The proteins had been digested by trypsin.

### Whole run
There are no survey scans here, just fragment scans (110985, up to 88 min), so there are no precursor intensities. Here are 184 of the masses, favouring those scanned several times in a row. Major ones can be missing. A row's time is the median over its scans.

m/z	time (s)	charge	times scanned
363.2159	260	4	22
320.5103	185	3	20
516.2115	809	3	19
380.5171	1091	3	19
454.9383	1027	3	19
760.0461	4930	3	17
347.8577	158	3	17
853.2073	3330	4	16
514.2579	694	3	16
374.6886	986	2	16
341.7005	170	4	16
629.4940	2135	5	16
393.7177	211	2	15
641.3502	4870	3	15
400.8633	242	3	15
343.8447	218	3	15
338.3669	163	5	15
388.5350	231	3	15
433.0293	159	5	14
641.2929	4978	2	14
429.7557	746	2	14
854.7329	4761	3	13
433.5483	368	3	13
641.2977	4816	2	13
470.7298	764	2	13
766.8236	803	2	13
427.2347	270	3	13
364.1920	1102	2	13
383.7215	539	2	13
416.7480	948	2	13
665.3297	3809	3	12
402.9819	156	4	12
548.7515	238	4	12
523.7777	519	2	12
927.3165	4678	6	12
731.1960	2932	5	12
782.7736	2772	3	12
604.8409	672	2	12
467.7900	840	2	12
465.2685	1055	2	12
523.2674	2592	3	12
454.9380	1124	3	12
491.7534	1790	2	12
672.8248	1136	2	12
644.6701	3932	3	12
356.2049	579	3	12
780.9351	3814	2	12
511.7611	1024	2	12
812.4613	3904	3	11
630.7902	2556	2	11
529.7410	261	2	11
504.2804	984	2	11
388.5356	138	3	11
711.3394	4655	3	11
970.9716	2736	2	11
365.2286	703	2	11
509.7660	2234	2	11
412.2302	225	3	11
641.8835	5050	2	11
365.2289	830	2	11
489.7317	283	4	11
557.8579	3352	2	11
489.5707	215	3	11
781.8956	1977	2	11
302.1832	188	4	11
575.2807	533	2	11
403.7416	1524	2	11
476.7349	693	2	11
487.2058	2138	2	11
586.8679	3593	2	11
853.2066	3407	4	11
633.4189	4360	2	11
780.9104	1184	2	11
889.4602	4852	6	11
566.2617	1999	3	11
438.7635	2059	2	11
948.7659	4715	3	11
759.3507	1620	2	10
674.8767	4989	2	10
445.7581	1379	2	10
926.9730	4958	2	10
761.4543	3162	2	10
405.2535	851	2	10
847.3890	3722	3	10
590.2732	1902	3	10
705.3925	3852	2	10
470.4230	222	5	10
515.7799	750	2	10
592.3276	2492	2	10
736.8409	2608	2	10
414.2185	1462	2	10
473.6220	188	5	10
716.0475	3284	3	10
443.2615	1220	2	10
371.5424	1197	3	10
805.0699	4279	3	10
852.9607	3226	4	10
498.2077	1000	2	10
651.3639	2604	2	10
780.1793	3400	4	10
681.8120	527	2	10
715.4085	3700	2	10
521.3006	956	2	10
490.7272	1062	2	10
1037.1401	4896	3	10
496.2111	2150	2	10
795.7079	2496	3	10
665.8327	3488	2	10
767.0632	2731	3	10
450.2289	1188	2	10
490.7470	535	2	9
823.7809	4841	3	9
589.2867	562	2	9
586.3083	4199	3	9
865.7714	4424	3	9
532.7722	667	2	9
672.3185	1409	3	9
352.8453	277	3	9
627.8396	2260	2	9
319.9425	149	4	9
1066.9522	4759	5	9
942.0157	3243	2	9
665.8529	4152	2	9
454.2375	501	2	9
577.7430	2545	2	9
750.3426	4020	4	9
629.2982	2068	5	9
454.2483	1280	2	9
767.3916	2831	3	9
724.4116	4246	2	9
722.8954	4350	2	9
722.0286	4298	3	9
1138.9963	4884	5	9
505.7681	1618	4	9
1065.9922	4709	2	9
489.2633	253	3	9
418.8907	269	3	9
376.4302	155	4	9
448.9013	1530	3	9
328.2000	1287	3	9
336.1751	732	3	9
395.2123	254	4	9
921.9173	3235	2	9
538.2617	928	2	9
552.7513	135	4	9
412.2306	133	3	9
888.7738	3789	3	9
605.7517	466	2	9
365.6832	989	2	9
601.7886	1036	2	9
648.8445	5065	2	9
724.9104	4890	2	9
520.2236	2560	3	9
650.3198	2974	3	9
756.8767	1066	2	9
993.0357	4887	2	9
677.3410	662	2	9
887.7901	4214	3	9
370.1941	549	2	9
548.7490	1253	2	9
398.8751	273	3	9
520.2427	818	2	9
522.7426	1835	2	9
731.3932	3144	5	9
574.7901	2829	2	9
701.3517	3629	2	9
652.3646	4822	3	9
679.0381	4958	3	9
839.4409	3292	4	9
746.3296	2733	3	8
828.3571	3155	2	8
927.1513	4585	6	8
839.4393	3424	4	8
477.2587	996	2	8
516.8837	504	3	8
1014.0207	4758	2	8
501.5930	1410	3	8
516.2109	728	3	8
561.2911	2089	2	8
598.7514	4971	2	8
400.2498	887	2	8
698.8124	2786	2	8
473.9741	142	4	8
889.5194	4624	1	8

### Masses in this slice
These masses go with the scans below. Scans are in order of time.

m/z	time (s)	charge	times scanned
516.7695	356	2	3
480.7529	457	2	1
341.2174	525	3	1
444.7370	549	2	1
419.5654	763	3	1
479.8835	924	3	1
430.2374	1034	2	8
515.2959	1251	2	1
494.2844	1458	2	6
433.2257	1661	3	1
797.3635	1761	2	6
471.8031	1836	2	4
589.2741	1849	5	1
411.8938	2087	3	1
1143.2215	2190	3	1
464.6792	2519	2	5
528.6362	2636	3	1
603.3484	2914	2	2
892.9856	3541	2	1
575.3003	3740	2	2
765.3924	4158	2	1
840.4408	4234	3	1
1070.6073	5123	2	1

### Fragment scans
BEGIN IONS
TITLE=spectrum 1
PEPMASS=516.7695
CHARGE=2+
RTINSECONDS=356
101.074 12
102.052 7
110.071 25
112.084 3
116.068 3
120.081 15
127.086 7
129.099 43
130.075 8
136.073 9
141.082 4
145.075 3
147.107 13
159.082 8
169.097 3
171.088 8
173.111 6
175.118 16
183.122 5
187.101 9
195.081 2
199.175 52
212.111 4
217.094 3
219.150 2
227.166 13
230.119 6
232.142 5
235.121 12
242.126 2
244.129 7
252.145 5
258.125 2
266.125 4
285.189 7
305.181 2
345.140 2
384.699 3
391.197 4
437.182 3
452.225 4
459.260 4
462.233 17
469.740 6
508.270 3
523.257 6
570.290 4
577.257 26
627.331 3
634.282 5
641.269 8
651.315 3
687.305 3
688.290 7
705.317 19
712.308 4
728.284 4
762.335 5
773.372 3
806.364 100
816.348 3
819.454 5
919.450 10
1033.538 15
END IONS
Peak identities: {"y1": 175.118, "y3": 391.197, "y4": 462.233, "y5": 577.257, "y6": 705.317, "y7": 806.364, "y8": 919.450, "y6-H2O": 687.305, "y6-NH3": 688.290, "int TQD": 345.140}
Matches:
1. LITQDASER (99%)

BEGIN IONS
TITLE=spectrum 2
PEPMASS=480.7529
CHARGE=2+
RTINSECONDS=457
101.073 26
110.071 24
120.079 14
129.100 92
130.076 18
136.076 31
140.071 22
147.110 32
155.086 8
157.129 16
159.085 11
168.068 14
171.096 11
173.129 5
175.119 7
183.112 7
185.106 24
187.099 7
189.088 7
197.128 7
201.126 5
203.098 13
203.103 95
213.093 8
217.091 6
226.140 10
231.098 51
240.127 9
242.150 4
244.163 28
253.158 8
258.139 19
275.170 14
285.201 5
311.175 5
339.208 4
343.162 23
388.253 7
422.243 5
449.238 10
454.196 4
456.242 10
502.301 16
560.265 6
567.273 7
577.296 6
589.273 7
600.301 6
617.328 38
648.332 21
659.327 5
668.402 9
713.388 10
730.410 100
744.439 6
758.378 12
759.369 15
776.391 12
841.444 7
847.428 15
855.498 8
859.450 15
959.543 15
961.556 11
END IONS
Peak identities: {"y1": 147.110, "y2": 275.170, "y3": 388.253, "y4": 502.301, "y5": 617.328, "y6": 730.410, "y7": 859.450, "b2": 231.098, "y5-NH3": 600.301, "y6-NH3": 713.388, "y7-H2O": 841.444, "a2": 203.103, "int LDN": 343.162, "int LDNL": 456.242}
Matches:
1. TELDNLQK (99%)

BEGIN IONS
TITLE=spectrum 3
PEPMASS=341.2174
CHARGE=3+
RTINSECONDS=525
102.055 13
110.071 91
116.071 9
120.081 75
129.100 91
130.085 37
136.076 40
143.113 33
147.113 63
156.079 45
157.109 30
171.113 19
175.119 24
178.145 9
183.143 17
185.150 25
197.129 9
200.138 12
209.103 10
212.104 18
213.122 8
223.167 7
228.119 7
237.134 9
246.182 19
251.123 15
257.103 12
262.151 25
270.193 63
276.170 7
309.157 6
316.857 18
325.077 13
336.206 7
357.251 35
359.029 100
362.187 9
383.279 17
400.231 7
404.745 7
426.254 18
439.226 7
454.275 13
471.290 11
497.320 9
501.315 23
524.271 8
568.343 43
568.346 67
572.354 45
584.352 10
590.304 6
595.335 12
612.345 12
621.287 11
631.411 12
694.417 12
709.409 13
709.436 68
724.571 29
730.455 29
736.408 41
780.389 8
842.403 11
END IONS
Peak identities: {"y1": 175.119, "y5": 501.315, "y6": 572.354, "y7": 709.409, "y8^2+": 404.745, "y9^2+": 454.275, "y1-H2O": 157.109, "y2-H2O": 270.193, "imm(H)": 110.071}
Matches:
1. IVVHAGGVIR at M+1 (30%)

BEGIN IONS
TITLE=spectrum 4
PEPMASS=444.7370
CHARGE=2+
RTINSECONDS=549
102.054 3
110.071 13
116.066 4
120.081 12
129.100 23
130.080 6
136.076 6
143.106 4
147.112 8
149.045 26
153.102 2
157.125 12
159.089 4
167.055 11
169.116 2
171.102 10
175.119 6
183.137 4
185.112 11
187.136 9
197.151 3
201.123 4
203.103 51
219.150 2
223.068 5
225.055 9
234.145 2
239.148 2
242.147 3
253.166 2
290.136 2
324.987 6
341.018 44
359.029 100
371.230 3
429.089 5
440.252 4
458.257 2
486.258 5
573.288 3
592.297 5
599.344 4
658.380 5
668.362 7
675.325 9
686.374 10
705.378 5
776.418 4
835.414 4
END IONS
Peak identities: {"y2": 203.103, "y3": 290.136, "b3": 371.230, "b4": 486.258, "b5": 599.344, "b6": 686.374, "b6-H2O": 668.362, "a6": 658.380}
Matches:
1. KLEDLSPS (95%)

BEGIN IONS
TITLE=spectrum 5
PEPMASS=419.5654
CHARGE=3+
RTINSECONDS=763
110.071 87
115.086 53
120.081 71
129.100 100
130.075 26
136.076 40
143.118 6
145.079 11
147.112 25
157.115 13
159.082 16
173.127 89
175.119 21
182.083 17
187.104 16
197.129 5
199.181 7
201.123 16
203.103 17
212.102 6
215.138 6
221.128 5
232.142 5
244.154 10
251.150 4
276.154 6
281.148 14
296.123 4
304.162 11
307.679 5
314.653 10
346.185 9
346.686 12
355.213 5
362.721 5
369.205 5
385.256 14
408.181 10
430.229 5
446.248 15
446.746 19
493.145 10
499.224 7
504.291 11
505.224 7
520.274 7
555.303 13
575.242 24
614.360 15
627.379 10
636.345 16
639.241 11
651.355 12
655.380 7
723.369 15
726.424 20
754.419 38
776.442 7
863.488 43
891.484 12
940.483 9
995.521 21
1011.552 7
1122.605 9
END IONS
Peak identities: {"y1": 147.112, "y2": 276.154, "y5^2+": 314.653, "b6": 754.419, "b7": 891.484, "b7^2+": 446.248, "y1-H2O": 129.100, "b6-NH3^2+": 369.205, "a7": 863.488, "imm(H)": 110.071, "b7^2+ isotope": 446.746}
Matches:
1. KNLRNQHSEK at M+3 (70%)

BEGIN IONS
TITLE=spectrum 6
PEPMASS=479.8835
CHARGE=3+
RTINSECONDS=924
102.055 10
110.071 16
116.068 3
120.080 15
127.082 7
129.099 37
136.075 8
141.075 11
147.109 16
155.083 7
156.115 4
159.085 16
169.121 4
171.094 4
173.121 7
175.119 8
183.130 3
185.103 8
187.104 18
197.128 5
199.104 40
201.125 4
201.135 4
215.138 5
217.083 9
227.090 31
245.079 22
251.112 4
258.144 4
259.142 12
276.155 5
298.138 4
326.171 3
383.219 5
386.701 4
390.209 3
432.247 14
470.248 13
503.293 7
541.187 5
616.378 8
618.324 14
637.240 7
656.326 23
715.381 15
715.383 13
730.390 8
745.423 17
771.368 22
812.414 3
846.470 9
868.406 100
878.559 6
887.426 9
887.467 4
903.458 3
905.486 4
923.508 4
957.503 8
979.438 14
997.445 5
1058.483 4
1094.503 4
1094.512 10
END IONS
Peak identities: {"y1": 175.119, "y3": 383.219, "y4": 470.248, "y5": 656.326, "y6": 771.368, "y7": 868.406, "y8": 997.445, "y9": 1094.503, "b2": 245.079, "y8-H2O": 979.438, "a1": 102.055, "a2": 217.083, "int VPE": 326.171, "imm(H)": 110.071}
Matches:
1. EDVPEPDWSHAR (99%)
Further peaks fit a co-eluting peptide: ADGPWGVEK/2 at m/z 479.73, with y2 276.155, y4 432.247, y5 618.324, y6 715.381, y8 887.426

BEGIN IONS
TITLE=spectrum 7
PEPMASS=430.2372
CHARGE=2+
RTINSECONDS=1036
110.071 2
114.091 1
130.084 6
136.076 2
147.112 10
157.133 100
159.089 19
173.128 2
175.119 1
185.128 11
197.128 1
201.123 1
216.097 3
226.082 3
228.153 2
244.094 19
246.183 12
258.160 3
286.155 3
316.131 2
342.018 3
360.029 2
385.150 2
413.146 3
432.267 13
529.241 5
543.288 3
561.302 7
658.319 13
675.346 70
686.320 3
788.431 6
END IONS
Peak identities: {"y1": 147.112, "y2": 246.183, "y4": 561.302, "y5": 675.346, "y6": 788.431, "b2": 185.128, "y4-H2O": 543.288, "y5-NH3": 658.319, "a2": 157.133, "int NE-CO": 216.097, "int NE-H2O": 226.082, "int NE": 244.094, "int WV-CO": 258.160, "int WV": 286.155, "int EW": 316.131, "int NEWV": 529.241, "imm(W)": 159.089}
Matches:
1. AINEWVK (99%)

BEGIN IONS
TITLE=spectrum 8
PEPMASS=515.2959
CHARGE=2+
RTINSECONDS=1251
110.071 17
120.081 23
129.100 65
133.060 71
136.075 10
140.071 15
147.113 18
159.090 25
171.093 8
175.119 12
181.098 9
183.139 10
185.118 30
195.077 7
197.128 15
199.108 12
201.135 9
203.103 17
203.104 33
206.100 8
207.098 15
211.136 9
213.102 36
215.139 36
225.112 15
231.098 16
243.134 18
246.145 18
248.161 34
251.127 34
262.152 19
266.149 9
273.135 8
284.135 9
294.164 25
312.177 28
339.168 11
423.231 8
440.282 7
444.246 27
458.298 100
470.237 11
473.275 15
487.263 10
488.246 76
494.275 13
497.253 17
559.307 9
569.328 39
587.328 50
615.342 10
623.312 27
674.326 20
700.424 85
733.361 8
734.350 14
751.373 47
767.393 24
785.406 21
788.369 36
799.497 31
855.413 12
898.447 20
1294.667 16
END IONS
Peak identities: {"y1": 147.113, "y2": 248.161, "y4": 458.298, "y6": 700.424, "y7": 799.497, "b2": 231.098, "y4-H2O": 440.282, "y5-H2O": 569.328, "a2": 203.103}
Matches:
1. ETVLEPITK (99%)

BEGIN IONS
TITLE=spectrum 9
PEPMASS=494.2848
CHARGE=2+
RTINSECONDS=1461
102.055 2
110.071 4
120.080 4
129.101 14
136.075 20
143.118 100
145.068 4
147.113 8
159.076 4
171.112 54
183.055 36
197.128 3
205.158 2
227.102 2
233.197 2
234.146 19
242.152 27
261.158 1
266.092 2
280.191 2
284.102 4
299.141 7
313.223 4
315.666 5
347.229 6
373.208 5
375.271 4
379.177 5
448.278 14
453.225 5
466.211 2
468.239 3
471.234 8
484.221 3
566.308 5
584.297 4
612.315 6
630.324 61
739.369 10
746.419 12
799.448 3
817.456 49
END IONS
Peak identities: nothing assigned
Matches: none found

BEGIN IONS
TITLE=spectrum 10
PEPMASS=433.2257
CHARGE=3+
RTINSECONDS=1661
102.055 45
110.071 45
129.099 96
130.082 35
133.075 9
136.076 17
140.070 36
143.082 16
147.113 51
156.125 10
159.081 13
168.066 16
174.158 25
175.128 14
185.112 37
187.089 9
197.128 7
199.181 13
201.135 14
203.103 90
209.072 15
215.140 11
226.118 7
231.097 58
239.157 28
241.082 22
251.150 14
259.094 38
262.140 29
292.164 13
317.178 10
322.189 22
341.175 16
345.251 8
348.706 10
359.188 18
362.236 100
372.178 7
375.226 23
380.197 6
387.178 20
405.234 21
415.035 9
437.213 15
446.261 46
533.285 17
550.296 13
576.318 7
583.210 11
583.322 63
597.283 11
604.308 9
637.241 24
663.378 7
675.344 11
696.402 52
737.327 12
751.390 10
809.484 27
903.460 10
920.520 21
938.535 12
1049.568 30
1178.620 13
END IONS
Peak identities: {"y1": 147.113, "y2": 262.140, "y3": 375.226, "y4": 446.261, "y5": 583.322, "y5^2+": 292.164, "y6": 696.402, "y6^2+": 348.706, "y7": 809.484, "y8": 938.535, "b2": 231.097, "y8-H2O": 920.520, "y9-H2O": 1049.568, "y10-H2O": 1178.620, "a2": 203.103, "int LHA": 322.189, "int EEI": 372.178, "int HALD": 437.213, "imm(E)": 102.055, "imm(H)": 110.071}
Matches:
1. TEEEILHALDK (50%)
2. TEEEIIHALDK (50%)
I/L variants: identical fragment masses.

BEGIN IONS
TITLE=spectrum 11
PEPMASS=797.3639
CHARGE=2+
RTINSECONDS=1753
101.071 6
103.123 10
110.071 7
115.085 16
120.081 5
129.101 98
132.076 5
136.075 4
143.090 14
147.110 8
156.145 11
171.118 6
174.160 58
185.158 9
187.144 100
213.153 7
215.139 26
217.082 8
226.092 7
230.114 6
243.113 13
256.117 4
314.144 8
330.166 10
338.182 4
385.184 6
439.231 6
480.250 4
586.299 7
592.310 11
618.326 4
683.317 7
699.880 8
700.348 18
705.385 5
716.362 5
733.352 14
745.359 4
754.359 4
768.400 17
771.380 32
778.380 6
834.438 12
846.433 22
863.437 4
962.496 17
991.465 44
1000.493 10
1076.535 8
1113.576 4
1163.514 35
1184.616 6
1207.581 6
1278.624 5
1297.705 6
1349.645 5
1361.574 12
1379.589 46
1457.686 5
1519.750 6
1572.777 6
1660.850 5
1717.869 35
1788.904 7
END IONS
Peak identities: {"y2": 338.182, "y3": 439.231, "y4": 586.299, "y5": 700.348, "y6": 771.380, "y8": 991.465, "y10": 1163.514, "y12": 1379.589, "b2": 215.139, "b3": 330.166, "y5-NH3": 683.317, "y6-NH3": 754.359, "y12-H2O": 1361.574, "a2": 187.144, "imm(F)": 120.081, "imm(Y)": 136.075}
Matches:
1. TIDTGDGYANFTYR (99%)

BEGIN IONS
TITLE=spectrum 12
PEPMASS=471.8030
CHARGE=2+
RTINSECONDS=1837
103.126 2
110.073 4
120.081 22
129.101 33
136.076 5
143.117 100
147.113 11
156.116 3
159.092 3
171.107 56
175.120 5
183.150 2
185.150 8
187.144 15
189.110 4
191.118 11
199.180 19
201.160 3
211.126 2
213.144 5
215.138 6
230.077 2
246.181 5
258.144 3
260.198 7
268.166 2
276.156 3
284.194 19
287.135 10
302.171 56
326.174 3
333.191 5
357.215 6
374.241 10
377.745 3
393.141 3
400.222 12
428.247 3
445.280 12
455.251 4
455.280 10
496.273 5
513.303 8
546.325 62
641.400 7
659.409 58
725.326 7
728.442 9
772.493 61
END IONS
Peak identities: {"y1": 147.113, "y2": 260.198, "y3": 374.241, "y4": 445.280, "y5": 546.325, "y6": 659.409, "y7": 772.493, "b3": 284.194, "y1-H2O": 129.101, "y3-NH3": 357.215, "y4-NH3": 428.247, "y6-H2O": 641.400, "y7-H2O^2+": 377.745, "a2": 143.117, "int LT-CO": 187.144, "int LT": 215.138, "int TAN": 287.135, "int LTAN": 400.222}
Matches:
1. AVLLTANLK (99%)

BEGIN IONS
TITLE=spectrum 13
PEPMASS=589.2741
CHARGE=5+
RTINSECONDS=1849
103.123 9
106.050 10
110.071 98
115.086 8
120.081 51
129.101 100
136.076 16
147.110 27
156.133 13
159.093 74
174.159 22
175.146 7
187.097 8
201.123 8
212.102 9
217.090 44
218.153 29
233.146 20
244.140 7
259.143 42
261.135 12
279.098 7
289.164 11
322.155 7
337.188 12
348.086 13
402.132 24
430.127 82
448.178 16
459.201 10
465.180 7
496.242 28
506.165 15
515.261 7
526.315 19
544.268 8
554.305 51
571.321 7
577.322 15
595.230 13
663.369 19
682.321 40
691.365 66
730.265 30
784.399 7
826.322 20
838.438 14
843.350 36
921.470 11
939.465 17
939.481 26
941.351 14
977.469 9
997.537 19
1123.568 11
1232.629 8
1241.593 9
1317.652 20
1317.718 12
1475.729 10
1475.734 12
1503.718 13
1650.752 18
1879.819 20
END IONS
Peak identities: {"y1": 147.110, "y2": 218.153, "y4": 496.242, "y5": 682.321, "b5": 554.305, "b6": 691.365, "b7": 838.438, "b8": 939.481, "b10": 1123.568, "b12": 1317.652, "b13": 1503.718, "b14": 1650.752, "b16": 1879.819, "y1-H2O": 129.101, "y2-NH3": 201.123, "b8-H2O": 921.470, "a6": 663.369, "a13": 1475.734, "int PN": 212.102, "int YD": 279.098, "int WYD": 465.180, "imm(H)": 110.071, "imm(F)": 120.081, "imm(Y)": 136.076, "imm(W)": 159.093}
Matches:
1. NRPSVHFTPSHGWM(ox)NDPNGLWYDAK (85%)
2. NRPSVHFTPSHGWMNDP(ox)NGLWYDAK (5%)
The site of the modification is ambiguous.

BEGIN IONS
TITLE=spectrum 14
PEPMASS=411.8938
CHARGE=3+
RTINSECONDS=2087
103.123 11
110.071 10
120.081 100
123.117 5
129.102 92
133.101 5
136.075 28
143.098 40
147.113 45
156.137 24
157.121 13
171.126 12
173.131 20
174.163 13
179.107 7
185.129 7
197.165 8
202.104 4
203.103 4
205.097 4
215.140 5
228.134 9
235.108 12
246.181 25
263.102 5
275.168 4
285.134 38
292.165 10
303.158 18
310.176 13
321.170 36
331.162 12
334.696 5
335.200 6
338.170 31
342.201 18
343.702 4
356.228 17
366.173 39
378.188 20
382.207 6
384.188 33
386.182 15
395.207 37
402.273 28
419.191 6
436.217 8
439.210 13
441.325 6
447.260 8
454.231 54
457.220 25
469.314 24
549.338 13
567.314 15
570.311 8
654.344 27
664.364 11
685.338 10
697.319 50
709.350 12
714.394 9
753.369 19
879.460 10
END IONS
Peak identities: {"y1": 147.113, "y2": 246.181, "y3^2+": 173.131, "y4": 402.273, "y5": 549.338, "y5^2+": 275.168, "y6": 664.364, "b2": 285.134, "b3": 386.182, "b4": 457.220, "b5": 570.311, "b6": 685.338, "y1-H2O": 129.102, "b4-H2O": 439.210, "int DFGV": 419.191, "imm(H)": 110.071, "imm(F)": 120.081}
Matches:
1. FHTAIDFGVVK (99%)

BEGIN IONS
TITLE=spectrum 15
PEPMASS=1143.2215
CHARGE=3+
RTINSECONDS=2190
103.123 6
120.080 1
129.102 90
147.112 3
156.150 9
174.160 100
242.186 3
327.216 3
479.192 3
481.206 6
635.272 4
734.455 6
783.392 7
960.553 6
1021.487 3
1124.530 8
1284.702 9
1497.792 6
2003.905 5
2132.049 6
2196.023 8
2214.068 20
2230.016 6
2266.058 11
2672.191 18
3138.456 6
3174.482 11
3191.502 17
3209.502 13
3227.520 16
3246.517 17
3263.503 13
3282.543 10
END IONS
Peak identities: nothing assigned
Matches: not identified

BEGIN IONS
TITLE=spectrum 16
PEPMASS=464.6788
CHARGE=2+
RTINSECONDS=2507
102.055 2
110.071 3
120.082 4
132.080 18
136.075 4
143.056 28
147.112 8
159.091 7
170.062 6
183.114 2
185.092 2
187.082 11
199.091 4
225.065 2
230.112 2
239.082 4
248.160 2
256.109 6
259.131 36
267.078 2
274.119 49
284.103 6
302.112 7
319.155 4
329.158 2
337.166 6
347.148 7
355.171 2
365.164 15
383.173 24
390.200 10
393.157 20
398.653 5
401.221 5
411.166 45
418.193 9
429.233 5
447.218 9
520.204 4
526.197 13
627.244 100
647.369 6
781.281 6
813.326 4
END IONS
Peak identities: nothing assigned
Matches: no reliable match

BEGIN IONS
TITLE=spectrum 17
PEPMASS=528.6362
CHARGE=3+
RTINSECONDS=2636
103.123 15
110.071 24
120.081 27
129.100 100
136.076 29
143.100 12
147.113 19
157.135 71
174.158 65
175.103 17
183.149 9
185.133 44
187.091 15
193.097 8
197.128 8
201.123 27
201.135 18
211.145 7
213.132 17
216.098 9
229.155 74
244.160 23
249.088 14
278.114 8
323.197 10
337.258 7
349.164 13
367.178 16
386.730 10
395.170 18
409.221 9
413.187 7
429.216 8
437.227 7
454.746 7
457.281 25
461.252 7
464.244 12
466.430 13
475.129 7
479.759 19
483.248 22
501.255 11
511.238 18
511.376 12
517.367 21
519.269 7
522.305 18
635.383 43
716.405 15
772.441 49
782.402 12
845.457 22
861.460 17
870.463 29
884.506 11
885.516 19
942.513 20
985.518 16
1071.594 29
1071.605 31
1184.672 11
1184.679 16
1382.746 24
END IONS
Peak identities: {"y3": 409.221, "y4": 522.305, "y5": 635.383, "y6": 772.441, "y6^2+": 386.730, "y7": 885.516, "y9": 1071.594, "y10": 1184.679, "y12-NH3": 1382.746, "a2": 157.135, "imm(H)": 110.071, "imm(Y)": 136.076}
Matches:
1. LAQSLGELHLLYAR (99%)

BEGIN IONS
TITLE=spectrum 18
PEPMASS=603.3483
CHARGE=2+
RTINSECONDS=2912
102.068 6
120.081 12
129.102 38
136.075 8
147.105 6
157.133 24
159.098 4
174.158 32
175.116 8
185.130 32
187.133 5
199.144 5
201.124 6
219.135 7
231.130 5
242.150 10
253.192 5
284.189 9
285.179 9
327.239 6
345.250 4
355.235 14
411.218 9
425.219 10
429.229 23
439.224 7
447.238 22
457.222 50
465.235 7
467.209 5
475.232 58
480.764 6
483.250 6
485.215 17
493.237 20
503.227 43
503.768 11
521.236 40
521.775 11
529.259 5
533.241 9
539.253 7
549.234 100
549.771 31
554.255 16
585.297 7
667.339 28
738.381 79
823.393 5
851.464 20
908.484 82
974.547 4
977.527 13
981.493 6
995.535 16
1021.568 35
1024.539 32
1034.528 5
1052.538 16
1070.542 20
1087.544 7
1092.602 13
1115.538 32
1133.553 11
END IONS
Peak identities: {"y1": 175.116, "y3": 425.219, "y4": 554.255, "y5": 667.339, "y6": 738.381, "y7": 851.464, "y8": 908.484, "y9": 1021.568, "y10": 1092.602, "b2": 185.130, "b4": 355.235, "a2": 157.133, "a4": 327.239, "int ALG": 242.150, "imm(Y)": 136.075}
Matches:
1. LALGIALESYR (99%)

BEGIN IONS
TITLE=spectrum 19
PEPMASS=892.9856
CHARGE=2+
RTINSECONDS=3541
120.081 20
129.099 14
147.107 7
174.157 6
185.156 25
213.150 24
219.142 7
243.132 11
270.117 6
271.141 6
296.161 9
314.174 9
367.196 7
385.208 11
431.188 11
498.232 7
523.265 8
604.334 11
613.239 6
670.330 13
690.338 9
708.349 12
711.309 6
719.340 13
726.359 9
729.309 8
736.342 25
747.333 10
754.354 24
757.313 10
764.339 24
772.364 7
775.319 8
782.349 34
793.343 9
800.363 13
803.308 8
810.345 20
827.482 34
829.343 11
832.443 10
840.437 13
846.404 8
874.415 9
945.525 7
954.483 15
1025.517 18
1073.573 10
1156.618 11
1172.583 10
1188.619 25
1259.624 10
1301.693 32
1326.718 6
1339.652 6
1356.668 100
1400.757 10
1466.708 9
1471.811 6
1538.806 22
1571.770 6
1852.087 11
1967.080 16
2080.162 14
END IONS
Peak identities: {"y5": 604.334, "y7": 832.443, "y8": 945.525, "y9": 1073.573, "y10": 1188.619, "y11": 1301.693, "y12": 1400.757, "y13": 1471.811, "b2": 243.132, "b3": 314.174, "b4": 385.208, "b8": 840.437, "b3-H2O": 296.161, "b4-H2O": 367.196}
Matches:
1. ELAAVLDQLEVSQEIK (99%)

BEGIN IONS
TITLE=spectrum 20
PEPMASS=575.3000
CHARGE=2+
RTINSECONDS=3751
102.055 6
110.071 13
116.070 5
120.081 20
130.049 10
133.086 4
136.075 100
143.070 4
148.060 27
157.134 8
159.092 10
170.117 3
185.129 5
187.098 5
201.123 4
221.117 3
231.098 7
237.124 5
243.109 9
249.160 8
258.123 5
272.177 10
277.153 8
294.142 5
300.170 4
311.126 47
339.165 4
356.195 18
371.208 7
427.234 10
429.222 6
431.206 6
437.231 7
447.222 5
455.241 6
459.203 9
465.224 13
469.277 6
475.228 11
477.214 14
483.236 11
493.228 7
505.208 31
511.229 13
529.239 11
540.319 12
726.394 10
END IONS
Peak identities: {"y1": 148.060, "y2": 311.126, "b3": 356.195, "b4": 469.277, "b5": 540.319, "b6": 726.394, "y1-H2O": 130.049, "b3-NH3": 339.165, "int LA-CO": 157.134, "int LA": 185.129, "int NQ": 243.109, "int IY-CO": 249.160, "int AW": 258.123, "int WI-CO": 272.177, "int IY": 277.153, "int WI": 300.170, "int LAW": 371.208, "int NQLA": 427.234, "imm(E)": 102.055, "imm(Y)": 136.075, "imm(W)": 159.092}
Matches:
1. LNQLAWIYE (99%)

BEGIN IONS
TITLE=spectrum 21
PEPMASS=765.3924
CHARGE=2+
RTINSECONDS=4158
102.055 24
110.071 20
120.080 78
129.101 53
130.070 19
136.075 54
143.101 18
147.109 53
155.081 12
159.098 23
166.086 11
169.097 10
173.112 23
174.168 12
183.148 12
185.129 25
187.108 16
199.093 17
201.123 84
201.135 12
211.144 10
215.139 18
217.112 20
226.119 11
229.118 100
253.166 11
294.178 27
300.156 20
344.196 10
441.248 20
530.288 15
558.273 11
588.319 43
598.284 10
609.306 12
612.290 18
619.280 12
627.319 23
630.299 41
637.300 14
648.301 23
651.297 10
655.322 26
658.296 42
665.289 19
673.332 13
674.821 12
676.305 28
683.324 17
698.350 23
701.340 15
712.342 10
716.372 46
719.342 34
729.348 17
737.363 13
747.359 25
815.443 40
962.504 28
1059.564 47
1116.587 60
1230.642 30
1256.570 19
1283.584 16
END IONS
Peak identities: {"y2": 294.178, "y3": 441.248, "y4": 588.319, "y5": 716.372, "y6": 815.443, "y7": 962.504, "y8": 1059.564, "y8^2+": 530.288, "y9": 1116.587, "y10": 1230.642, "b2": 229.118, "b3": 300.156, "y1-H2O": 129.101, "a2": 201.123, "int PFV": 344.196, "imm(E)": 102.055, "imm(F)": 120.080}
Matches:
1. VEANGPFVQFFFK (99%)

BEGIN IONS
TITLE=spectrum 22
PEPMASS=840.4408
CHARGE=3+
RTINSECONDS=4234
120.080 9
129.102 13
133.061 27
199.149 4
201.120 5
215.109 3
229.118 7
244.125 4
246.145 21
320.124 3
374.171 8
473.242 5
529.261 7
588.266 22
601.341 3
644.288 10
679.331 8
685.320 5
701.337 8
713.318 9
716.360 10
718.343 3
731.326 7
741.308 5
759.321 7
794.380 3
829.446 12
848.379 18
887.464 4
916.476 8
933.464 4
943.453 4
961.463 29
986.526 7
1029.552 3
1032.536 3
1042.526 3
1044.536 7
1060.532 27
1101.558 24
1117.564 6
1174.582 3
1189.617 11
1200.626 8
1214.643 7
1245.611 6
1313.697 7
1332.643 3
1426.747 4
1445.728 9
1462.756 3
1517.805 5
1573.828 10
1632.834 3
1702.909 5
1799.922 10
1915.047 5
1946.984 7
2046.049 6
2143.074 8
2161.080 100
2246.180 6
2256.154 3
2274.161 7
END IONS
Peak identities: {"y1": 133.061, "y2": 246.145, "b5": 529.261, "b6": 644.288, "b8": 848.379, "b9": 961.463, "b10": 1060.532, "b12": 1174.582, "b13": 1245.611, "b14": 1332.643, "b15": 1445.728, "b16": 1573.828, "b18": 1799.922, "b19": 1946.984, "b20": 2046.049, "b21": 2161.080, "b22": 2274.161, "y2-NH3": 229.118, "b9-H2O": 943.453, "b10-H2O": 1042.526, "b21-H2O": 2143.074, "b22-H2O": 2256.154, "a9": 933.464, "a10": 1032.536, "a22": 2246.180, "int DGF": 320.124, "int PEF": 374.171, "int PEFV": 473.242, "int PEFVD": 588.266, "imm(F)": 120.080}
Matches:
1. DKADVDGFLVGGASLKPEFVDIIN (99%)

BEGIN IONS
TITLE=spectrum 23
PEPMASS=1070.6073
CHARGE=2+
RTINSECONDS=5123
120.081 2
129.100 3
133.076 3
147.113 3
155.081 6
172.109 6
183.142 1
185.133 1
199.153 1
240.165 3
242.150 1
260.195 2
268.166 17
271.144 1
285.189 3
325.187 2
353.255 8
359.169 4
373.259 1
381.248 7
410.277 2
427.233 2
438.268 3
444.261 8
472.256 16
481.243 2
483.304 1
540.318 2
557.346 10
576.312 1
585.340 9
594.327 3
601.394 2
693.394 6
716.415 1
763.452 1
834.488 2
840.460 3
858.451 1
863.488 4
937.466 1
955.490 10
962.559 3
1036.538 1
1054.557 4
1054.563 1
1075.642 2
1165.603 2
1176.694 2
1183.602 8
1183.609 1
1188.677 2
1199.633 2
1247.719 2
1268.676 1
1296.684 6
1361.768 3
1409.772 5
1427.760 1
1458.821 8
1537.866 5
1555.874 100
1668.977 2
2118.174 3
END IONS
Peak identities: {"y1": 147.113, "y2": 260.195, "y5": 601.394, "y6": 716.415, "y7": 863.488, "y8": 962.559, "y9": 1075.642, "y10": 1176.694, "y11": 1247.719, "y12": 1361.768, "y13": 1458.821, "y14": 1555.874, "y15": 1668.977, "b4": 359.169, "b5": 472.256, "b6": 585.340, "y14-H2O": 1537.866, "a5": 444.261, "a6": 557.346, "int PG": 155.081, "int PGL": 268.166, "int PGLI": 381.248, "int PPNAT": 481.243, "int PPNATL": 594.327, "imm(F)": 120.081}
Matches:
1. GFPGLIPPNATLVFDVELLK (99%)

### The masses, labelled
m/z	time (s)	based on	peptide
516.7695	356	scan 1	LITQDASER
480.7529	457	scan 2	TELDNLQK
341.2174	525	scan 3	IVVHAGGVIR at M+1 (only a guess)
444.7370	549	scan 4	KLEDLSPS
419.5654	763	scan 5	KNLRNQHSEK at M+3 (uncertain)
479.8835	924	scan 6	EDVPEPDWSHAR
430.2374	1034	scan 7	AINEWVK
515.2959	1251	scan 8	ETVLEPITK
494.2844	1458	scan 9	no label
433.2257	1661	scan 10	TEEEILHALDK (I or L uncertain)
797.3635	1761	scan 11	TIDTGDGYANFTYR
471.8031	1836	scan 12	AVLLTANLK
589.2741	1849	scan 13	NRPSVHFTPSHGWM(ox)NDPNGLWYDAK (site uncertain)
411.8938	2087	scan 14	FHTAIDFGVVK
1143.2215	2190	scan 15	no label
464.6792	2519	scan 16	no label
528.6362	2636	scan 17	LAQSLGELHLLYAR
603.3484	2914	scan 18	LALGIALESYR
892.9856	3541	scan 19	ELAAVLDQLEVSQEIK
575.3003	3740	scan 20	LNQLAWIYE
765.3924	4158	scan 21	VEANGPFVQFFFK
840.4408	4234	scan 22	DKADVDGFLVGGASLKPEFVDIIN
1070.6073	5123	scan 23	GFPGLIPPNATLVFDVELLK